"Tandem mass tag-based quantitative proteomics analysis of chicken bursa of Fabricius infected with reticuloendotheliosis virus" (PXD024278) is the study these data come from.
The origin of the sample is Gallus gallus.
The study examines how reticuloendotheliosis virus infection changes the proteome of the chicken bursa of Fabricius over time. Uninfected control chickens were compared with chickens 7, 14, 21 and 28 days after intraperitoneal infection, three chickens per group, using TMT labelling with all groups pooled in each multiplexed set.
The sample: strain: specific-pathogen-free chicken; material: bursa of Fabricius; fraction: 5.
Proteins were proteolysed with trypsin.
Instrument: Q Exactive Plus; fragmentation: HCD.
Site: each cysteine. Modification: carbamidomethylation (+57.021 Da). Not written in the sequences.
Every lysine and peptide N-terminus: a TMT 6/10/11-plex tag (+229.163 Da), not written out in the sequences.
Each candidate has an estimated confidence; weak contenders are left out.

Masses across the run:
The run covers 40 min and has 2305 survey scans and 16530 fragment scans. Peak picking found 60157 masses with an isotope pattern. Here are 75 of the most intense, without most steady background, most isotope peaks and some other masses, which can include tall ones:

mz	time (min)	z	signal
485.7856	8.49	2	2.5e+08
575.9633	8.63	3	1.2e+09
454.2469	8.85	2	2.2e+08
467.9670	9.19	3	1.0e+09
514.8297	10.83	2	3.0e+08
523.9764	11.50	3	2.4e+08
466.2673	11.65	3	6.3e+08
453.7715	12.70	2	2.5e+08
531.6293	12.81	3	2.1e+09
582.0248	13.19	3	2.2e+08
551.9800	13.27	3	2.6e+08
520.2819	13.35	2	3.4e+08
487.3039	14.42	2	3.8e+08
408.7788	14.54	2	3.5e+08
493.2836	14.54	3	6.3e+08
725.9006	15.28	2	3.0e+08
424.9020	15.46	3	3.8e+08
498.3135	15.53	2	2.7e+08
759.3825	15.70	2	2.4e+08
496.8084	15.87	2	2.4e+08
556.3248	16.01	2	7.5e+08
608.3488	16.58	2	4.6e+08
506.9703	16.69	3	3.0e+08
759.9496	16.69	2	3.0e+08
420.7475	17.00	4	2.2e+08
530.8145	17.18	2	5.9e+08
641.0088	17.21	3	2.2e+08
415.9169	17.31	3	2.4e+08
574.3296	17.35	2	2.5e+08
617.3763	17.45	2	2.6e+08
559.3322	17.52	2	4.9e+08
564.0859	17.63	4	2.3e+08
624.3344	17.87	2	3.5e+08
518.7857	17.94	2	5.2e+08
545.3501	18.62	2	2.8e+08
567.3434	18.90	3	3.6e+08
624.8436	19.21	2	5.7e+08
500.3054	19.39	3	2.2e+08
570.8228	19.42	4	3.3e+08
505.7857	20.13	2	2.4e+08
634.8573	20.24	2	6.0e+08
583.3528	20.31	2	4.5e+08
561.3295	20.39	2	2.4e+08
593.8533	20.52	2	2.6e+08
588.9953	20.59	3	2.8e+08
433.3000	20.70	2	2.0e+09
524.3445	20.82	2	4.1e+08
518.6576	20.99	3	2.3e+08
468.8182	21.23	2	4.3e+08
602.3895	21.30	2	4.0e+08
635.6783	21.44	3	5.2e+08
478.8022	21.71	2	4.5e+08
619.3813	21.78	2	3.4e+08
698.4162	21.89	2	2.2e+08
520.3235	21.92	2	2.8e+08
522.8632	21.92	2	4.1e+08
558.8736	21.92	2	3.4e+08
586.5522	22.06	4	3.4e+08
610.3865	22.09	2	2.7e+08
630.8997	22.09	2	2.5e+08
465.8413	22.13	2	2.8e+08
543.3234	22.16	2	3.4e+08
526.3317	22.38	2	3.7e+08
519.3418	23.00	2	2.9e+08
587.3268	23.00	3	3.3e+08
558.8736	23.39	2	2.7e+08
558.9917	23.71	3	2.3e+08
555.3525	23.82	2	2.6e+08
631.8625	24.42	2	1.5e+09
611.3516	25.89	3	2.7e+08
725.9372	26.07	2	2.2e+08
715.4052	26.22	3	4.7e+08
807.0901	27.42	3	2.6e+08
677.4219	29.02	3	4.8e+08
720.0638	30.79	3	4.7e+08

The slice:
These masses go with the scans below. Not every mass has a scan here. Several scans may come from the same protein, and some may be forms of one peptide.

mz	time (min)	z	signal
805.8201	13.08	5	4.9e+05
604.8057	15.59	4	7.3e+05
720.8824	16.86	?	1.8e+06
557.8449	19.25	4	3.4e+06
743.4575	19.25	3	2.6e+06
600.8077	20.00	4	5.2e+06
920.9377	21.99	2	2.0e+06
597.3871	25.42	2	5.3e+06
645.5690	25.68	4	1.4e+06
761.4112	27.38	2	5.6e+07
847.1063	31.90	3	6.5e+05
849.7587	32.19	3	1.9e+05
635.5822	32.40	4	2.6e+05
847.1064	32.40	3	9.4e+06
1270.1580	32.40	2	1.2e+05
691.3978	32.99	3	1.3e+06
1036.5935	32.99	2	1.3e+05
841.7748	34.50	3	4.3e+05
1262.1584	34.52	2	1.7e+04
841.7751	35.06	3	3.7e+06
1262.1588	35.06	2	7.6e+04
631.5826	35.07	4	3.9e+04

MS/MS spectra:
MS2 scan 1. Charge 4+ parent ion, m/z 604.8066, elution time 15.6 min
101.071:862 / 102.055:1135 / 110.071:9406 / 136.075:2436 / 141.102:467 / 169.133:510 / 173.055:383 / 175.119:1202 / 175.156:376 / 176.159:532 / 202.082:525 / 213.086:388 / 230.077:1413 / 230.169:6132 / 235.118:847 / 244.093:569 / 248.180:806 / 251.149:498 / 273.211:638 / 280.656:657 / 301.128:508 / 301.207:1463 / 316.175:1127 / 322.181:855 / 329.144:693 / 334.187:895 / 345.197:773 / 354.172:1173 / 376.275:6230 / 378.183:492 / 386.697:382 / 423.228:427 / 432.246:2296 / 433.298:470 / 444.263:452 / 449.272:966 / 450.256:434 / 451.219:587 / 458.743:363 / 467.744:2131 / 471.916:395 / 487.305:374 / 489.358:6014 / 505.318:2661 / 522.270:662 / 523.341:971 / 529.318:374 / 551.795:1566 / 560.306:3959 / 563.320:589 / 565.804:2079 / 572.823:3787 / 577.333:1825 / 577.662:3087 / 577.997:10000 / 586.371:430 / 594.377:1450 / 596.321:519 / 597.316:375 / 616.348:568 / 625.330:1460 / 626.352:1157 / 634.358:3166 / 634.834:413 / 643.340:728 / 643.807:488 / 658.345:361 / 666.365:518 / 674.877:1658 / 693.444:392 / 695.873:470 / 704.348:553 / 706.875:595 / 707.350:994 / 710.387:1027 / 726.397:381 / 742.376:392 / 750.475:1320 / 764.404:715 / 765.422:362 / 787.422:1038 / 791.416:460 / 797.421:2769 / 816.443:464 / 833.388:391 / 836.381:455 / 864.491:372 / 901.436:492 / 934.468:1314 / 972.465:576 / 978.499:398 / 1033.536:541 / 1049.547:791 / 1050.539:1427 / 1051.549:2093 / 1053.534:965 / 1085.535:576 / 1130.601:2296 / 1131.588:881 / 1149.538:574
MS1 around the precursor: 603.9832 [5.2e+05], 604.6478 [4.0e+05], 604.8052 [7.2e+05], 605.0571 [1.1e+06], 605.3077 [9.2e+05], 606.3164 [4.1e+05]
Possible identities: {"AMQM(+15.99)EEALHPVHYEEK": "confident, 99%"}
Source protein: Amine oxidase (MAOA, A0A8V0YBI7)
What each peak is: 110.071 = imm. H, 376.275 = y1, 230.169 = cleaved tag, 560.306 = b3, 634.358 = y3, 797.421 = y4, 505.318 = y2, 136.075 = imm. Y, 432.246 = b2, 1130.601 = y7, 467.744 = y5^2, 565.804 = y7^2, 301.207 = b1, 625.330 = y8-H2O^2, 102.055 = imm. E, 334.187 = int(HPV), 101.071 = imm. Q, 643.340 = b4-CH4SO, 273.211 = a1, 972.465 = b7-CH4SO, 1149.538 = b8, 616.348 = y3-H2O, 1033.536 = y6, 643.807 = b9^2, 836.381 = b5, 423.228 = y8^3, 726.397 = y10^2, 487.305 = y2-H2O, 458.743 = y5-H2O^2

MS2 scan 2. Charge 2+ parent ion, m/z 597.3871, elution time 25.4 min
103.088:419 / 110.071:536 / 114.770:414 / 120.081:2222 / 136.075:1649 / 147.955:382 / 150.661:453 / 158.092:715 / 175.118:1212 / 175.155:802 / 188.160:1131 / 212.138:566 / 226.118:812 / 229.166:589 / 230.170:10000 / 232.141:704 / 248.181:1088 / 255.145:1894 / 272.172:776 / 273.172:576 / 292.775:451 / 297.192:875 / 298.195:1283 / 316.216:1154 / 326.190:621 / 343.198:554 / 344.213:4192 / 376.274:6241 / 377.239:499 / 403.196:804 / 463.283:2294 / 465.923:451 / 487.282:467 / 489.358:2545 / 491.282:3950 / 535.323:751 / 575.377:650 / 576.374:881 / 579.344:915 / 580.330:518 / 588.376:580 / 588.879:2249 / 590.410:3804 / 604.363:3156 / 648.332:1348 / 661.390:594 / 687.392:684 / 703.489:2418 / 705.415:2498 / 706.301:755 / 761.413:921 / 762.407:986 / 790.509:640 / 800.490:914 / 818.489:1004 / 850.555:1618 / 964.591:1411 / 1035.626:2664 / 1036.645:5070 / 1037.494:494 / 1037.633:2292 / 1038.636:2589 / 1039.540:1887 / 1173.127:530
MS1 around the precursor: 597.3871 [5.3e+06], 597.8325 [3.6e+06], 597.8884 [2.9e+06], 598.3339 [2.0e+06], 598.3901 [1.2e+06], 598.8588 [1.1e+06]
Possible identities: {"GFGLTLK": "likely, 70%", "GGFLTLK": "unlikely, 15%"}
Source protein: Cap-specific mRNA (nucleoside-2'-O-)-methyltransferase 1 (CMTR1, A0A8V0ZDM0), if the peptide is right
What each peak is, taking the likeliest candidate: 230.170 = cleaved tag, 376.274 = y1, 491.282 = b3, 590.410 = y3, 604.363 = b4, 489.358 = y2, 705.415 = b5, 703.489 = y4, 463.283 = a3, 588.879 = parent-NH3^2, 120.081 = imm. F, 818.489 = b6, 800.490 = b6-H2O, 687.392 = b5-H2O, 588.376 = parent-H2O^2

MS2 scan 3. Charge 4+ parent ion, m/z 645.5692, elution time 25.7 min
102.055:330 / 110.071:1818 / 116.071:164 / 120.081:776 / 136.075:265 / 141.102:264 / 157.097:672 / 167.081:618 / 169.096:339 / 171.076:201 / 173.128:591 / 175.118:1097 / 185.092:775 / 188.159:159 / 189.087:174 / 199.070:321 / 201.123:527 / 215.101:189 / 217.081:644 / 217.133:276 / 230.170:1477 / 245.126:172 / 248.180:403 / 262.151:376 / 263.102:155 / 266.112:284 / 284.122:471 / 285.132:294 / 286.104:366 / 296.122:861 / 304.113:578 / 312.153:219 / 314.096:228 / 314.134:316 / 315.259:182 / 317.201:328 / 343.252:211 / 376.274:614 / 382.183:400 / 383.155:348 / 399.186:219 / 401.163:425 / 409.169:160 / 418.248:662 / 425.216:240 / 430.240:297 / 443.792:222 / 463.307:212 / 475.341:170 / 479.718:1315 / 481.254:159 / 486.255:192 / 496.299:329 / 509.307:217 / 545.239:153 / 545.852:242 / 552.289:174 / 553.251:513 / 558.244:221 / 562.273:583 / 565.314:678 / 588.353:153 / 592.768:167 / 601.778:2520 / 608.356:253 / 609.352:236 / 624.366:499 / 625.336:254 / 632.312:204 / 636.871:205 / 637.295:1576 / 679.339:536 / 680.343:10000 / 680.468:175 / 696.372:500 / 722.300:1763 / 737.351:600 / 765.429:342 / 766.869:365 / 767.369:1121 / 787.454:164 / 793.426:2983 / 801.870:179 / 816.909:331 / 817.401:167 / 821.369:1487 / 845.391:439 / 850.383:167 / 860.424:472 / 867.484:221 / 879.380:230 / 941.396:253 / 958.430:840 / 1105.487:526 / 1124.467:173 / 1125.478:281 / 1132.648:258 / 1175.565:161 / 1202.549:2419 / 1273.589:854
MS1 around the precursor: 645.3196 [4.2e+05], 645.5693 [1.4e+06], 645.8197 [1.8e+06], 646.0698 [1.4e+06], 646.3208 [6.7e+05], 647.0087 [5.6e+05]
Possible identities: {"STFDLPSESIAPFHVCHYSR": "confident, 99%"}
Source protein: Cap-specific mRNA (nucleoside-2'-O-)-methyltransferase 1 (CMTR1, A0A8V0ZDM0)
What each peak is: 680.343 = b4, 793.426 = b5, 601.778 = y9^2, 1202.549 = y9, 110.071 = imm. H, 722.300 = y5, 637.295 = y10^2, 821.369 = y6, 230.170 = cleaved tag, 479.718 = y7^2, 175.118 = y1, 296.122 = int(PSE-H2O), 1273.589 = y10, 958.430 = y7, 120.081 = imm. F, 185.092 = int(PS), 565.314 = b3, 157.097 = int(PS-CO), 418.248 = b2, 217.081 = int(SE), 167.081 = int(PS-H2O), 737.351 = y12^2, 173.128 = int(SI-CO), 562.273 = y4, 304.113 = int(SES), 201.123 = int(SI), 1105.487 = y8, 553.251 = y8^2, 860.424 = parent^3, 845.391 = y14^2, 401.163 = int(PSES), 382.183 = int(PFH), 262.151 = y2, 286.104 = int(SES-H2O), 765.429 = a5, 169.096 = int(AP), 102.055 = imm. E, 317.201 = b1, 199.070 = int(SE-H2O), 314.134 = int(PSE), 285.132 = int(FH), 136.075 = imm. Y, 141.102 = int(AP-CO), 941.396 = y7-NH3, 425.216 = y3, 801.870 = y13^2, 189.087 = int(SE-CO), 245.126 = y2-NH3, 592.768 = y9-H2O^2, 1175.565 = b9-H2O, 481.254 = int(PFHV), 263.102 = int(FD), 545.239 = y4-NH3

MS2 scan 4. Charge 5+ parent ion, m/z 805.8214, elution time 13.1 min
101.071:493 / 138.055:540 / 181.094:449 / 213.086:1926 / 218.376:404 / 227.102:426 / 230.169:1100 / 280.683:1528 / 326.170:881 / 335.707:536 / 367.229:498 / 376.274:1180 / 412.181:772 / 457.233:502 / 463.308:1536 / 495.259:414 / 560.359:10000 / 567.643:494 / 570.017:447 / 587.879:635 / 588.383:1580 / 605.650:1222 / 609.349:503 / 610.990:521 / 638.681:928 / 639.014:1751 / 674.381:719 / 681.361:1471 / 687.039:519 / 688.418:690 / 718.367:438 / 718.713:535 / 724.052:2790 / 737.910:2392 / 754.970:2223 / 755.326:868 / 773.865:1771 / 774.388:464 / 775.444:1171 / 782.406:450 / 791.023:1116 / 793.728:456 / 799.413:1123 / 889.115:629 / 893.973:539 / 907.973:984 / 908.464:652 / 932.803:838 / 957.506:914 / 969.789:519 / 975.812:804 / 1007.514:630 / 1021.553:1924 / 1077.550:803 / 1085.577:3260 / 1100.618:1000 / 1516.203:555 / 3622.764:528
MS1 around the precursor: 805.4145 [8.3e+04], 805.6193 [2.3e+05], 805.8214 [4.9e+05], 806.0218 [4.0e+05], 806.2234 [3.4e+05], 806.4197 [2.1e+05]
Possible identities: {"HIEEHNKQPENVQQPEGQTNQPDLSQPSK isolated at M+1": "confident, 98%"}
Source protein: Zinc finger protein 292 (ZNF292, A0A8V0XLS8)
What each peak is: 560.359 = y3, 1085.577 = b14^2, 724.052 = b14^3, 737.910 = b8^2, 213.086 = int(PD), 1021.553 = b13^2, 639.014 = b12^3+i, 463.308 = y2, 280.683 = y3^2, 681.361 = b13^3, 605.650 = b11^3, 376.274 = y1, 775.444 = y5, 799.413 = b16^3, 230.169 = cleaved tag, 1100.618 = y8, 907.973 = b11^2, 638.681 = b12^3, 957.506 = b12^2, 326.170 = int(PDL), 932.803 = b20^3, 412.181 = int(QPEG), 688.418 = y4, 335.707 = y4-H2O^2, 609.349 = b3, 367.229 = b1, 567.643 = b10^3, 101.071 = imm. Q, 227.102 = int(PE), 495.259 = b6^2

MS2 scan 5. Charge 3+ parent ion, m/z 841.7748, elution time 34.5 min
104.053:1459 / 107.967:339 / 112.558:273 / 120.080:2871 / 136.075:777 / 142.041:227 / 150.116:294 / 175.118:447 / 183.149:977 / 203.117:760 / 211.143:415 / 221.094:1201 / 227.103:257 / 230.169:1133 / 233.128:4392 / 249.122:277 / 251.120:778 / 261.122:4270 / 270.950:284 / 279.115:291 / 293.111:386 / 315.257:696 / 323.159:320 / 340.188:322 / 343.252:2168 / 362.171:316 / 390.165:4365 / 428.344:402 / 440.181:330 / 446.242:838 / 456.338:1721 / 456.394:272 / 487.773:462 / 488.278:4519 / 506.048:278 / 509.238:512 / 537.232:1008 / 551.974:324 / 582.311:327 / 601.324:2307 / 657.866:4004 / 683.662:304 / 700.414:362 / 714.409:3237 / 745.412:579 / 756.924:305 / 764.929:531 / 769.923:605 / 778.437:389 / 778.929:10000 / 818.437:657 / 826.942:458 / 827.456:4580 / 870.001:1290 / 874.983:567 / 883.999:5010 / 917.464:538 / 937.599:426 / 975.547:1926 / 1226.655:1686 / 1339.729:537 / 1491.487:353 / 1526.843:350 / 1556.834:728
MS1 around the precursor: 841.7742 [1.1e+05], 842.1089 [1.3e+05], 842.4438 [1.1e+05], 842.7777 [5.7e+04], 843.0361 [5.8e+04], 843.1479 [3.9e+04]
Possible identities: {"TN(+0.98)GKDPELLEPIPYEFMA": "confident, 98%"}
Source protein: Large ribosomal subunit protein eL21 (RPL21, R4GIQ2)
What each peak is: 778.929 = b10^2, 883.999 = b12^2, 827.456 = b11^2, 488.278 = b5^2, 233.128 = int(PY-CO), 390.165 = int(PYE), 261.122 = int(PY), 657.866 = b8^2, 714.409 = b9^2, 120.080 = imm. F, 601.324 = b7^2, 975.547 = b5, 104.053 = imm. M, 221.094 = y2, 230.169 = cleaved tag, 537.232 = int(PYEF), 183.149 = int(PI-CO), 446.242 = b2, 251.120 = int(FM-CO), 136.075 = imm. Y, 769.923 = b10-H2O^2, 211.143 = int(PI), 293.111 = int(YE), 440.181 = int(YEF), 582.311 = int(PELLE), 340.188 = int(PEL), 279.115 = int(FM), 227.103 = int(PE)

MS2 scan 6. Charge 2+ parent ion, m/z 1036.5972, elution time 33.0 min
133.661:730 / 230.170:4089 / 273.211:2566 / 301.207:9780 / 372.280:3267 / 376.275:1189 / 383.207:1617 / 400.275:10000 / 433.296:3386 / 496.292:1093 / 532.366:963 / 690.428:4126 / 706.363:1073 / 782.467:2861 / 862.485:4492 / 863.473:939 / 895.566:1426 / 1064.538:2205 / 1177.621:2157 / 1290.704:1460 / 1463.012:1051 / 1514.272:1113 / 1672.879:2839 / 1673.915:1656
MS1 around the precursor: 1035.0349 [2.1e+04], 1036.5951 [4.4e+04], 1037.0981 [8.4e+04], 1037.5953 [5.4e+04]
Possible identities: {"AVPWVILSDGDGTVGK": "confident, 99%"}
Source protein: Soluble calcium-activated nucleotidase 1 (CANT1, A0A8V1AMW1)
What each peak is: 400.275 = b2, 301.207 = b1, 862.485 = y7, 690.428 = y5, 230.170 = cleaved tag, 433.296 = y2, 372.280 = a2, 782.467 = b5, 273.211 = a1, 1064.538 = y9, 1177.621 = y10, 383.207 = int(VPW), 1290.704 = y11, 895.566 = b6, 376.275 = y1, 496.292 = int(PWVI), 532.366 = y3

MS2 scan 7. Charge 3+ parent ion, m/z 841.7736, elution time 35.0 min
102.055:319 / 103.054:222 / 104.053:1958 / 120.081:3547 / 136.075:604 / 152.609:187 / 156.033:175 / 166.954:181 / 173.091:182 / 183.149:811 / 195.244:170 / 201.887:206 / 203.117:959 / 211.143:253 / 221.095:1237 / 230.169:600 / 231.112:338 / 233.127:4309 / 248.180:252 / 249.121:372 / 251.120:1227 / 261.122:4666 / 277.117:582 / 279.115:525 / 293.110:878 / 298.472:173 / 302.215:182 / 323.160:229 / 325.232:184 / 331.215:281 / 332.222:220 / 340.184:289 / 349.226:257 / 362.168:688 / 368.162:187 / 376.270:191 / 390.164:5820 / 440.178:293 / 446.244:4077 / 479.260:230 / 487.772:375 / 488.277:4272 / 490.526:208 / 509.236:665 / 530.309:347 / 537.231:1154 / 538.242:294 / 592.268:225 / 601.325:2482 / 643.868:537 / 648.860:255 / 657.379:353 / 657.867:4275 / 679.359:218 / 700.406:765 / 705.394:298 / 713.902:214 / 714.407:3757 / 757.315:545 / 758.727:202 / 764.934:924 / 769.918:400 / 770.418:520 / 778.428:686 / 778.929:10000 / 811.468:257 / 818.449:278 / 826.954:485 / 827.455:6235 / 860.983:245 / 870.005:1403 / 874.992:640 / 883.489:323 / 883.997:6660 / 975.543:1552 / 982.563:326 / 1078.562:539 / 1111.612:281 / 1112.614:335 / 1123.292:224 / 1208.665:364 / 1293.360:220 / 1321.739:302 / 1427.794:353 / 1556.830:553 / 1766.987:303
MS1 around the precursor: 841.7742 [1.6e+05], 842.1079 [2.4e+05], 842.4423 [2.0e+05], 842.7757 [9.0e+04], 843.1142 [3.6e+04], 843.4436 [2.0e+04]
The same precursor as scan 5. Recurring here: scan 5's b5^2, b7^2, b8^2, b9^2, b10^2, b11^2, b12^2 and y2.
Possible identities: {"TN(+0.98)GKDPELLEPIPYEFMA": "confident, 98%"}
Source protein: Large ribosomal subunit protein eL21 (RPL21, R4GIQ2)
What each peak is: 778.929 = b10^2, 883.997 = b12^2, 827.455 = b11^2, 390.164 = int(PYE), 261.122 = int(PY), 233.127 = int(PY-CO), 657.867 = b8^2, 488.277 = b5^2, 446.244 = b2, 714.407 = b9^2, 120.081 = imm. F, 601.325 = b7^2, 104.053 = imm. M, 975.543 = b5, 221.095 = y2, 251.120 = int(FM-CO), 537.231 = int(PYEF), 293.110 = int(YE), 183.149 = int(PI-CO), 874.992 = b12-H2O^2, 136.075 = imm. Y, 230.169 = cleaved tag, 277.117 = int(EF), 757.315 = y6, 1078.562 = b15^2, 279.115 = int(FM), 770.418 = b10-NH3^2, 769.918 = b10-H2O^2, 249.121 = int(EF-CO), 1427.794 = b9, 530.309 = int(N(+0.98)GK), 102.055 = imm. E, 1766.987 = b12, 705.394 = b9-H2O^2, 440.178 = int(YEF), 340.184 = int(PEL), 331.215 = b1, 818.449 = b11-H2O^2, 648.860 = b8-H2O^2, 211.143 = int(PI), 679.359 = int(PELLEP), 368.162 = y3

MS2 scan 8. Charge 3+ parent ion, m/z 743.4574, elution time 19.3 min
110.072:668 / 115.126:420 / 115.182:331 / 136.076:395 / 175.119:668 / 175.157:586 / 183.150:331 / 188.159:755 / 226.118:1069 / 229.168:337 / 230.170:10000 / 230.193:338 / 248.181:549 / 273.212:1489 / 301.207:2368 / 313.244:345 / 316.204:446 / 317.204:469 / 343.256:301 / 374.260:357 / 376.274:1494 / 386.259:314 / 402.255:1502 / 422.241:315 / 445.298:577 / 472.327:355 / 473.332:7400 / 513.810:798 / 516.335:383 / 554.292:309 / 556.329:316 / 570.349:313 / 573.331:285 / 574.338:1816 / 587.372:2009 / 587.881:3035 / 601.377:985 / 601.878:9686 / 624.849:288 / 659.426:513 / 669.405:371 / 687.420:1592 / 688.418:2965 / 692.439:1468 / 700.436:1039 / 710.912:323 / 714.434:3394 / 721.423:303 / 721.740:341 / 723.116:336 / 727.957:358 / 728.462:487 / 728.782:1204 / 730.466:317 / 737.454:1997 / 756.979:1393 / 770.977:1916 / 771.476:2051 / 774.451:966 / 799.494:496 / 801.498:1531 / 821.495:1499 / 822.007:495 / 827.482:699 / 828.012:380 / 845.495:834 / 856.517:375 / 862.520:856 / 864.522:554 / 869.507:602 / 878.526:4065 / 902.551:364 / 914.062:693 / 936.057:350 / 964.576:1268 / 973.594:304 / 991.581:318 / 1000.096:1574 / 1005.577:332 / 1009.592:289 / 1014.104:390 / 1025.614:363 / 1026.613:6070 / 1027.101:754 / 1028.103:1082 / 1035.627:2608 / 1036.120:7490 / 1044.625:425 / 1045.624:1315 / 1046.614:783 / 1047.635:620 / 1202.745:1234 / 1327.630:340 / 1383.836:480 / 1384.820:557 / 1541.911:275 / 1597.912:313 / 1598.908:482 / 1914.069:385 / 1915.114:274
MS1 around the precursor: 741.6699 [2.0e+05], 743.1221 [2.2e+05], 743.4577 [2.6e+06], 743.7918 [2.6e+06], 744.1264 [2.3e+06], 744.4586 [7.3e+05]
Possible identities: {"ATATISAKPQITNPK": "confident, 99%"}
Source protein: WW domain binding protein 11 (WBP11, E1BSG7)
What each peak is: 230.170 = cleaved tag, 601.878 = b8^2, 473.332 = y2, 1026.613 = y7, 878.526 = b13^2, 714.434 = b10^2, 688.418 = y4, 301.207 = b1, 771.476 = y10^2, 587.372 = y3, 737.454 = parent-H2O^3, 770.977 = b11^2, 574.338 = b4, 687.420 = b5, 801.498 = y5, 402.255 = b2, 821.495 = b12^2, 376.274 = y1, 273.212 = a1, 692.439 = y8^2, 964.576 = y14^2, 1202.745 = b8, 226.118 = int(PQ), 774.451 = b6, 845.495 = b7, 513.810 = y7^2, 827.482 = b7-H2O, 914.062 = y13^2, 869.507 = b13-H2O^2, 445.298 = a3, 659.426 = a5, 728.462 = y9^2+i, 516.335 = int(SAK), 828.012 = y11^2, 669.405 = b5-H2O, 727.957 = y9^2, 374.260 = a2, 556.329 = b4-H2O, 570.349 = y3-NH3, 554.292 = int(PQITN), 1009.592 = y7-NH3, 1541.911 = y10

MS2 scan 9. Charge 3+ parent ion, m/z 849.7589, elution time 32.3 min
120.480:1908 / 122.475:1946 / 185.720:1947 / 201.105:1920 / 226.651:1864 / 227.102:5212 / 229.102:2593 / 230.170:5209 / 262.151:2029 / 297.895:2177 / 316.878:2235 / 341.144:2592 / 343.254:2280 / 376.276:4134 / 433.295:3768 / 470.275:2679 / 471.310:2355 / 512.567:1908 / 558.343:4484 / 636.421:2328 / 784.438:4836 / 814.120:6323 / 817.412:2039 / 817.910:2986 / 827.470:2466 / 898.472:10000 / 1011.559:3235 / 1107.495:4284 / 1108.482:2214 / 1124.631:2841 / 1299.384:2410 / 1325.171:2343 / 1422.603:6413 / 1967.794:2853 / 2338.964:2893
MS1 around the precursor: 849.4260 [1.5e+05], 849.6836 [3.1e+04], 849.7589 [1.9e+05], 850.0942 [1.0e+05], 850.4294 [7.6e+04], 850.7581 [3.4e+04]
Possible identities: {"LQSPENLLPMSPEEFDEVSR isolated at M+1": "probable, 90%"}
Source protein: Signal transducer and activator of transcription (STAT1, A0A8V0YP10)
What each peak is: 898.472 = b6, 1422.603 = y12, 230.170 = cleaved tag, 784.438 = b5, 558.343 = b3, 1107.495 = y9, 1011.559 = b7, 1124.631 = b8, 341.144 = int(PEN), 471.310 = b2, 343.254 = b1, 262.151 = y2

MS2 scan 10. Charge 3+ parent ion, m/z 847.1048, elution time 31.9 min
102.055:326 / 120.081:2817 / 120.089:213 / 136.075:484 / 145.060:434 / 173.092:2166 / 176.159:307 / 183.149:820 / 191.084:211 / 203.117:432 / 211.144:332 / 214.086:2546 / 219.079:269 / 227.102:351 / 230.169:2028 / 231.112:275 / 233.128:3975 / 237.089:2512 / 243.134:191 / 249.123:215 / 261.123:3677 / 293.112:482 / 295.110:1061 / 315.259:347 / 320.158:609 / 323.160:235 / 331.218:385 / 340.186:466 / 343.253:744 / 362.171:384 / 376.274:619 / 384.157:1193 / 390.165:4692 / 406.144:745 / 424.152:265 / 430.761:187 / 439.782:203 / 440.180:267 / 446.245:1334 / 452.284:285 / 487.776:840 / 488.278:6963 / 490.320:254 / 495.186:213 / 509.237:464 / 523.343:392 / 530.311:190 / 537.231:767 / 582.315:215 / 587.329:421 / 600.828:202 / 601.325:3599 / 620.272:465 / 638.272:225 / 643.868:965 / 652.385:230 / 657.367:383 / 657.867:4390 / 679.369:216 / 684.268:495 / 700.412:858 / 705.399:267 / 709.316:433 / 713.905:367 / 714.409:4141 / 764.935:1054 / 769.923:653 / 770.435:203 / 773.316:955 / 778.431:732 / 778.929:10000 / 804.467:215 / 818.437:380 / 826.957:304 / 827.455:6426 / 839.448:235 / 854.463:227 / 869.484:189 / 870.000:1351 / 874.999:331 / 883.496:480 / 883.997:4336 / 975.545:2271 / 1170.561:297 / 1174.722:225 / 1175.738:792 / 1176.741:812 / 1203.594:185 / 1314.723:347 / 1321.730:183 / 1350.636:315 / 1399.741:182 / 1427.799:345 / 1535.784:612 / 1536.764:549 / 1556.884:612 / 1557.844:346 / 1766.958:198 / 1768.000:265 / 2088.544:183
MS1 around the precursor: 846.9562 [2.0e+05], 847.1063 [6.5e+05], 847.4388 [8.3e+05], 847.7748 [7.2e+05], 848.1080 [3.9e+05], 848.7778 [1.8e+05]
Compared with scan 5, the neutral mass is about 15.99 Da heavier. Recurring here: that scan's b5, b5^2, b7^2, b8^2, b9^2, b10^2, b11^2 and b12^2. Shifted by that mass: that scan's y2 to 237.089.
Possible identities: {"TN(+0.98)GKDPELLEPIPYEFM(+15.99)A": "confident, 99%"}
Source protein: Large ribosomal subunit protein eL21 (RPL21, R4GIQ2)
What each peak is: 778.929 = b10^2, 488.278 = b5^2, 827.455 = b11^2, 390.165 = int(PYE), 657.867 = b8^2, 883.997 = b12^2, 714.409 = b9^2, 233.128 = int(PY-CO), 261.123 = int(PY), 601.325 = b7^2, 120.081 = imm. F, 237.089 = y2, 975.545 = b5, 173.092 = y2-CH4SO, 230.169 = cleaved tag, 446.245 = b2, 384.157 = y3, 295.110 = int(FM(+15.99)), 773.316 = y6, 183.149 = int(PI-CO), 537.231 = int(PYEF), 406.144 = int(EFM(+15.99)-H2O), 769.923 = b10-H2O^2, 320.158 = y3-CH4SO, 684.268 = int(PYEFM(+15.99)), 136.075 = imm. Y, 293.112 = int(YE), 340.186 = int(PEL), 709.316 = y6-CH4SO, 331.218 = b1, 227.102 = int(PE), 1314.723 = b8, 1427.799 = b9, 211.144 = int(PI), 874.999 = b12-H2O^2, 102.055 = imm. E, 219.079 = y2-H2O, 705.399 = b9-H2O^2, 440.180 = int(YEF), 424.152 = int(EFM(+15.99)), 582.315 = int(PELLE), 495.186 = y4-H2O, 243.134 = int(EL), 530.311 = int(N(+0.98)GK), 430.761 = b4^2

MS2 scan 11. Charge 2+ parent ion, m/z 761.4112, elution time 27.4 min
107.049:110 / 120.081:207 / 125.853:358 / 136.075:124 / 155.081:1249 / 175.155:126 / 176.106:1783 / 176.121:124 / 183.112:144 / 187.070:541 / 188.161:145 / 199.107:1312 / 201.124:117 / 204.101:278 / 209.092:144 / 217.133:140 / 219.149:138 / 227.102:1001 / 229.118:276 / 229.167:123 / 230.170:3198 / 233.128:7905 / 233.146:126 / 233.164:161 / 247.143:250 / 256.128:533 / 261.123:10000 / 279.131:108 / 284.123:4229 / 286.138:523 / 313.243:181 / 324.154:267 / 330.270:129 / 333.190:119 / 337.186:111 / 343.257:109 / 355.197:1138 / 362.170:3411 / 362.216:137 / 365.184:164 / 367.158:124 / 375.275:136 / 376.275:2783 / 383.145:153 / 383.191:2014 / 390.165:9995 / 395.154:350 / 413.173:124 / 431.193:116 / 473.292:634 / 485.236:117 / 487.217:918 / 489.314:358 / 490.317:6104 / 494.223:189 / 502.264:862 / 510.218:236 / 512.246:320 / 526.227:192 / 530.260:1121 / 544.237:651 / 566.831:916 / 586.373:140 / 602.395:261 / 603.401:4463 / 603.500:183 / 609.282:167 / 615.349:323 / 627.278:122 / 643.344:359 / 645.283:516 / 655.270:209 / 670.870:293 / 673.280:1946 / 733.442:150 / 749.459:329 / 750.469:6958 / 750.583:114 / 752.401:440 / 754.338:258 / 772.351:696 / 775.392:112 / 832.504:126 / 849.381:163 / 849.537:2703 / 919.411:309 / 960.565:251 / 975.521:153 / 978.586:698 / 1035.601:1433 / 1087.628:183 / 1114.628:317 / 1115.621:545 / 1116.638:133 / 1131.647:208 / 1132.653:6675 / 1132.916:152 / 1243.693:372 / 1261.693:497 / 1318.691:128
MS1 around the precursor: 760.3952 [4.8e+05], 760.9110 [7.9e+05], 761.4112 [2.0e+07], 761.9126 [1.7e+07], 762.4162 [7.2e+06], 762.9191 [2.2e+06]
Possible identities: unassigned

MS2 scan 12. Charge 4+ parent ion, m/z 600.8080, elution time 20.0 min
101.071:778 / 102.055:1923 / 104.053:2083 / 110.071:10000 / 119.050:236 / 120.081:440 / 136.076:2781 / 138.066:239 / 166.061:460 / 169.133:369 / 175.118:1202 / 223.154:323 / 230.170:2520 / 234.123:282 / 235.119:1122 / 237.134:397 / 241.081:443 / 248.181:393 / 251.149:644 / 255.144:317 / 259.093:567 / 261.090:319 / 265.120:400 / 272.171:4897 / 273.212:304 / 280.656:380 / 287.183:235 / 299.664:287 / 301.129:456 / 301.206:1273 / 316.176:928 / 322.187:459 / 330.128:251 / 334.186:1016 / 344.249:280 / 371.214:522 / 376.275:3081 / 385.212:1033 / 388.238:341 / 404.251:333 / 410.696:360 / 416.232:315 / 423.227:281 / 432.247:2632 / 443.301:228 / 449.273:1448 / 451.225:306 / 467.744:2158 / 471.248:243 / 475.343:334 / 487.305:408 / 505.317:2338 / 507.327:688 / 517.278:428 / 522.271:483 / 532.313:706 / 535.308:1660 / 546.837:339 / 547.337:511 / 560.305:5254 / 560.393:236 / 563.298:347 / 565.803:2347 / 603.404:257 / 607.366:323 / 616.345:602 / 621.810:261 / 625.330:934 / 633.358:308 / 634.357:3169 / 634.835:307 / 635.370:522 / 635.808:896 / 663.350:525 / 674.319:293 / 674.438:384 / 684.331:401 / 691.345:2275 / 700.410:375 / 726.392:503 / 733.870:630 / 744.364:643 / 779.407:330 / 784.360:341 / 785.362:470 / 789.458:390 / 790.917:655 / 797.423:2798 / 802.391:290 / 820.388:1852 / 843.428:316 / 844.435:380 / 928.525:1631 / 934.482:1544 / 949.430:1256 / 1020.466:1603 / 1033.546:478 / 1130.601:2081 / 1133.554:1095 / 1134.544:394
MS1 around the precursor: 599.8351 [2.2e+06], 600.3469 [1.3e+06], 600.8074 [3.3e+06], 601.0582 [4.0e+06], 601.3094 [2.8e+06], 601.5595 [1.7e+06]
Against scan 1, the neutral mass is about 15.99 Da lighter. Shared peaks include scan 1's y3, y4, y5^2, y6, y7, y7^2, y8^3 and y10^2. Shifted by that mass, divided by the ion's charge: scan 1's b5 to 820.388, b8 to 1133.554, b9^2 to 635.808.
Possible identities: {"AMQMEEALHPVHYEEK": "confident, 99%"}
Source protein: Amine oxidase (MAOA, A0A8V0YBI7)
What each peak is: 110.071 = imm. H, 560.305 = b3, 634.357 = y3, 376.275 = y1, 797.423 = y4, 136.076 = imm. Y, 432.247 = b2, 230.170 = cleaved tag, 565.803 = y7^2, 505.317 = y2, 691.345 = b4, 467.744 = y5^2, 104.053 = imm. M, 1130.601 = y7, 102.055 = imm. E, 820.388 = b5, 1020.466 = b7, 934.482 = y5, 301.206 = b1, 949.430 = b6, 235.119 = int(HP), 1133.554 = b8, 334.186 = int(HPV), 625.330 = y8-H2O^2, 635.808 = b9^2, 101.071 = imm. Q, 532.313 = a3, 790.917 = y11^2, 251.149 = int(LH), 733.870 = b11^2, 616.345 = y3-H2O, 259.093 = int(EE), 663.350 = a4, 726.392 = y10^2, 1033.546 = y6, 322.187 = int(ALH), 301.129 = int(HY), 241.081 = int(EE-H2O), 517.278 = y6^2, 487.305 = y2-H2O, 684.331 = b10^2, 237.134 = int(VH), 404.251 = a2, 779.407 = y4-H2O, 223.154 = int(LH-CO), 261.090 = int(ME), 451.225 = int(EALH), 273.212 = a1, 674.319 = b4-NH3, 802.391 = b12^2, 423.227 = y8^3, 330.128 = int(EEA), 471.248 = int(HPVH)

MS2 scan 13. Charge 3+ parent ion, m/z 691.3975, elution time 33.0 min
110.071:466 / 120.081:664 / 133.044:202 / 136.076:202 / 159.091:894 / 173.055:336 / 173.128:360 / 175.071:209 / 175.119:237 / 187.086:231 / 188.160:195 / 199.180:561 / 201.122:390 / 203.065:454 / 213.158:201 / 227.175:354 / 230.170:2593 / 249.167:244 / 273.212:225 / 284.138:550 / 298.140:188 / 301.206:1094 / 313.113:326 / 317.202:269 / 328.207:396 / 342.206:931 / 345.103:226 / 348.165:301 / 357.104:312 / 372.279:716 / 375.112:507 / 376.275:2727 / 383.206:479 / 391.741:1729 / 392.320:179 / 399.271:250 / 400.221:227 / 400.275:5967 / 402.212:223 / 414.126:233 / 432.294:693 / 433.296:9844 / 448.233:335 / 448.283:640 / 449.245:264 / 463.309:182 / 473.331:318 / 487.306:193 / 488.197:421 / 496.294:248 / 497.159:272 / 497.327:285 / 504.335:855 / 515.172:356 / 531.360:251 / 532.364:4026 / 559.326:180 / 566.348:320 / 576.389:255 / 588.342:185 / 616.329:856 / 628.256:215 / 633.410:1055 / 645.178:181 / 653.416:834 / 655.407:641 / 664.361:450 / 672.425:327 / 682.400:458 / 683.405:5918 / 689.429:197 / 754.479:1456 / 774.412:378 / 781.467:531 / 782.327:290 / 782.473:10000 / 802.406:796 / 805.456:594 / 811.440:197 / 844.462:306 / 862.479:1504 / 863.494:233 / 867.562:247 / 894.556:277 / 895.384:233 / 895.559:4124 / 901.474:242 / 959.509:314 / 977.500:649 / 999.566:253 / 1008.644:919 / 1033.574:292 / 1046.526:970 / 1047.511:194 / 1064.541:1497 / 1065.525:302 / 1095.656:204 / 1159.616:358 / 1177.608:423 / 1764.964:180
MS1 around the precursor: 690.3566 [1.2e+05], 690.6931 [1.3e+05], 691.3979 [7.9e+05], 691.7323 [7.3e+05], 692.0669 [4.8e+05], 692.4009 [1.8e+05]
Same neutral mass as scan 6, in a different charge state and at about the same time. Recurring here: scan 6's b2, b5, b6, y1, y2, y3, y7 and y9.
Possible identities: {"AVPWVILSDGDGTVGK": "confident, 99%"}
Source protein: Soluble calcium-activated nucleotidase 1 (CANT1, A0A8V1AMW1)
What each peak is: 782.473 = b5, 433.296 = y2, 400.275 = b2, 683.405 = b4, 895.559 = b6, 532.364 = y3, 376.275 = y1, 230.170 = cleaved tag, 862.479 = y7, 1064.541 = y9, 754.479 = a5, 301.206 = b1, 633.410 = y4, 1046.526 = y9-H2O, 1008.644 = b7, 159.091 = imm. W, 372.279 = a2, 977.500 = y8, 655.407 = a4, 805.456 = y6, 199.180 = int(IL-CO), 284.138 = int(PW), 375.112 = int(SDGD), 383.206 = int(VPW), 203.065 = int(SD), 201.122 = int(LS), 173.128 = int(LS-CO), 1159.616 = y10-H2O, 227.175 = int(IL), 173.055 = int(DG), 672.425 = y5-H2O, 844.462 = y7-H2O, 497.327 = b3, 496.294 = int(PWVI), 867.562 = a6, 345.103 = int(DGDG), 273.212 = a1, 175.071 = int(SD-CO), 213.158 = int(VI), 1047.511 = y9-NH3

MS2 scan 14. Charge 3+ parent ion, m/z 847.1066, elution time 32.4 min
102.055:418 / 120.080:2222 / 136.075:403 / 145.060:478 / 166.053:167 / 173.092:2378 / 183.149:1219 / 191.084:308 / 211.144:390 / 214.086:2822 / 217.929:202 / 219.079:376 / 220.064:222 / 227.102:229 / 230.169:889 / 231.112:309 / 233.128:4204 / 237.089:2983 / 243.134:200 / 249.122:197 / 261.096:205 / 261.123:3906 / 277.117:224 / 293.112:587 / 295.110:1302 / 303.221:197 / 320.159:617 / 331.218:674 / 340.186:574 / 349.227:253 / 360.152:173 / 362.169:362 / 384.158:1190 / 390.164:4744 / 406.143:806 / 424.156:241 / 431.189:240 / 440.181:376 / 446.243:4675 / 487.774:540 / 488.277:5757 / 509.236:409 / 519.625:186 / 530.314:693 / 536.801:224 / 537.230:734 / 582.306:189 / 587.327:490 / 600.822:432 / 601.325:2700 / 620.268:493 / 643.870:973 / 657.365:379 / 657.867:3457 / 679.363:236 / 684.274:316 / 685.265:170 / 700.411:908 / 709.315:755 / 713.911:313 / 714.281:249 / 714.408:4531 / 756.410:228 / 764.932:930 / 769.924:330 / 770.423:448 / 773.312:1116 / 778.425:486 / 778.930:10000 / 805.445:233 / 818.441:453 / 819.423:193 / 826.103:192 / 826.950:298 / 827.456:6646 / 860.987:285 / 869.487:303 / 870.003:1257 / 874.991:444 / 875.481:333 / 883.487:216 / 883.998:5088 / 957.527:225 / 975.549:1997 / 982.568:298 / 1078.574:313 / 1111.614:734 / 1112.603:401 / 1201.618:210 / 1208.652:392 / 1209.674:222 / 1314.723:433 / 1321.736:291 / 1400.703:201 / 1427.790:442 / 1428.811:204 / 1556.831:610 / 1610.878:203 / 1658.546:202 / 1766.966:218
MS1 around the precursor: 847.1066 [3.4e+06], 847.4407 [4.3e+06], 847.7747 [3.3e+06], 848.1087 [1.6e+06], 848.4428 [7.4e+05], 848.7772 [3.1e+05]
Same precursor as scan 10. The peaks in common include that scan's b8^2, b9^2, b10^2, b11^2, b12^2, y2, y3 and y6.
Possible identities: {"TN(+0.98)GKDPELLEPIPYEFM(+15.99)A": "confident, 99%"}
Source protein: Large ribosomal subunit protein eL21 (RPL21, R4GIQ2)
What each peak is: 778.930 = b10^2, 827.456 = b11^2, 488.277 = b5^2, 883.998 = b12^2, 390.164 = int(PYE), 446.243 = b2, 714.408 = b9^2, 233.128 = int(PY-CO), 261.123 = int(PY), 657.867 = b8^2, 237.089 = y2, 601.325 = b7^2, 173.092 = y2-CH4SO, 120.080 = imm. F, 975.549 = b5, 295.110 = int(FM(+15.99)), 183.149 = int(PI-CO), 384.158 = y3, 773.312 = y6, 230.169 = cleaved tag, 406.143 = int(EFM(+15.99)-H2O), 709.315 = y6-CH4SO, 537.230 = int(PYEF), 530.314 = int(N(+0.98)GK), 331.218 = b1, 320.159 = y3-CH4SO, 293.112 = int(YE), 340.186 = int(PEL), 770.423 = b10-NH3^2, 874.991 = b12-H2O^2, 1314.723 = b8, 102.055 = imm. E, 136.075 = imm. Y, 211.144 = int(PI), 440.181 = int(YEF), 219.079 = y2-H2O, 875.481 = b12-NH3^2, 769.924 = b10-H2O^2, 1078.574 = b15^2, 424.156 = int(EFM(+15.99)), 679.363 = int(PELLEP), 227.102 = int(PE), 277.117 = int(EF), 536.801 = b6^2, 243.134 = int(EL), 249.122 = int(EF-CO), 303.221 = a1

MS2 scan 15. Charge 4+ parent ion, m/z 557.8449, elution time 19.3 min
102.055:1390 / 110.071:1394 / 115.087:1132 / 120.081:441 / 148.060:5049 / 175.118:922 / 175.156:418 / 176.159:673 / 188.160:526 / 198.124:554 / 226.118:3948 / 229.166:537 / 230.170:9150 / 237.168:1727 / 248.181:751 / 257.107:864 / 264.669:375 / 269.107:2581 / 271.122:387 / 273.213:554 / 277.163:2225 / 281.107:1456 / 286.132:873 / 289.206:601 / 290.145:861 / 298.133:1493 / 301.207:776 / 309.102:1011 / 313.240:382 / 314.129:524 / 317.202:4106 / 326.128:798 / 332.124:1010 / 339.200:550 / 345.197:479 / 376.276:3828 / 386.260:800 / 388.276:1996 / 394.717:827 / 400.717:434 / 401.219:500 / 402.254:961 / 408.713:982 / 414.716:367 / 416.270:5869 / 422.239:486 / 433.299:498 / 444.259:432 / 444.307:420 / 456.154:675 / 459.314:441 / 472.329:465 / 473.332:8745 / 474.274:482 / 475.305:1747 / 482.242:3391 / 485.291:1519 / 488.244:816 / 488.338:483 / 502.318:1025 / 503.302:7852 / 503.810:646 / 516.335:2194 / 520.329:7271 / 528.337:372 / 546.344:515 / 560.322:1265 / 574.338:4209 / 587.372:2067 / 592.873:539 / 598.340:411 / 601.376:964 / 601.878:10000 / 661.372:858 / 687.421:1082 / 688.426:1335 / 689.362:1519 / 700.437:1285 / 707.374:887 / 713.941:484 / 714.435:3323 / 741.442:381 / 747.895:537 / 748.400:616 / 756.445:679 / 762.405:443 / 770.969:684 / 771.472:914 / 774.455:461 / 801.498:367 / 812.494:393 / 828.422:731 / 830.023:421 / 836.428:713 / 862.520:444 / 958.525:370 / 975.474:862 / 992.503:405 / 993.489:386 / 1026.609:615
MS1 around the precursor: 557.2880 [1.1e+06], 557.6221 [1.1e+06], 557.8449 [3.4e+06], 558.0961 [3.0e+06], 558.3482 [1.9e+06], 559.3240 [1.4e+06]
Same neutral mass as scan 8, in a different charge state and at about the same time. The peaks in common include that scan's b11^2, y1, y2, y3, y4, y5, y7 and y10^2.
Possible identities: {"ATATISAKPQITNPK": "probable, 85%", "ATTAISAKPQITNPK": "unlikely, 15%"}
Source protein: WW domain binding protein 11 (WBP11, E1BSG7)
What each peak is, taking the likeliest candidate: 601.878 = b8^2, 230.170 = cleaved tag, 473.332 = y2, 574.338 = b4, 376.276 = y1, 714.435 = b10^2, 516.335 = int(SAK), 587.372 = y3, 237.168 = y2^2, 688.426 = y4, 687.421 = b5, 402.254 = b2, 771.472 = y10^2, 301.207 = b1, 770.969 = b11^2, 756.445 = b6-H2O, 1026.609 = y7, 273.213 = a1, 339.200 = int(PQI), 592.873 = b8-H2O^2, 546.344 = a4, 774.455 = b6, 812.494 = b12-H2O^2, 801.498 = y5

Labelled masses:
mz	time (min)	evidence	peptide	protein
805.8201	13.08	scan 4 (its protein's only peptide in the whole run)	HIEEHNKQPENVQQPEGQTNQPDLSQPSK isolated at M+1	ZNF292 (rests on one peptide)
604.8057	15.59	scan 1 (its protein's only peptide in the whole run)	AMQM(+15.99)EEALHPVHYEEK	MAOA (rests on one peptide)
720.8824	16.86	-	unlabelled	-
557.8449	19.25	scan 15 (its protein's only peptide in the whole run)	ATATISAKPQITNPK	WBP11 (rests on one peptide)
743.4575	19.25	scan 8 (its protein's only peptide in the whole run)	ATATISAKPQITNPK	WBP11 (rests on one peptide)
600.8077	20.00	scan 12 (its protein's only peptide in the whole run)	AMQMEEALHPVHYEEK	MAOA (rests on one peptide)
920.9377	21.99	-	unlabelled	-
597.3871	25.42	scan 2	GFGLTLK (uncertain)	CMTR1, if the peptide is right
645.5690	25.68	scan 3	STFDLPSESIAPFHVCHYSR	CMTR1
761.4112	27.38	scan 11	unlabelled	-
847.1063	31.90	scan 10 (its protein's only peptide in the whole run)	TN(+0.98)GKDPELLEPIPYEFM(+15.99)A	RPL21 (rests on one peptide)
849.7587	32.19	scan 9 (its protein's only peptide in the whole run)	LQSPENLLPMSPEEFDEVSR isolated at M+1	STAT1 (rests on one peptide)
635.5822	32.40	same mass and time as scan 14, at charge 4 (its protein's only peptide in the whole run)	TN(+0.98)GKDPELLEPIPYEFM(+15.99)A	RPL21 (rests on one peptide)
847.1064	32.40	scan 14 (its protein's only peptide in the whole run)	TN(+0.98)GKDPELLEPIPYEFM(+15.99)A	RPL21 (rests on one peptide)
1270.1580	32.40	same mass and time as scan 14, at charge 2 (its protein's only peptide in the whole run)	TN(+0.98)GKDPELLEPIPYEFM(+15.99)A	RPL21 (rests on one peptide)
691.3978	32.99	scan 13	AVPWVILSDGDGTVGK	CANT1
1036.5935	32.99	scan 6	AVPWVILSDGDGTVGK	CANT1
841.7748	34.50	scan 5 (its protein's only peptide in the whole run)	TN(+0.98)GKDPELLEPIPYEFMA	RPL21 (rests on one peptide)
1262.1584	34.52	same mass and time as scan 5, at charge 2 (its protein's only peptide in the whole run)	TN(+0.98)GKDPELLEPIPYEFMA	RPL21 (rests on one peptide)
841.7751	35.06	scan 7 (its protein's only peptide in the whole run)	TN(+0.98)GKDPELLEPIPYEFMA	RPL21 (rests on one peptide)
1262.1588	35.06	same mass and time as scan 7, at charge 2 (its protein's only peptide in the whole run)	TN(+0.98)GKDPELLEPIPYEFMA	RPL21 (rests on one peptide)
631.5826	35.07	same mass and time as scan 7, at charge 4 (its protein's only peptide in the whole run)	TN(+0.98)GKDPELLEPIPYEFMA	RPL21 (rests on one peptide)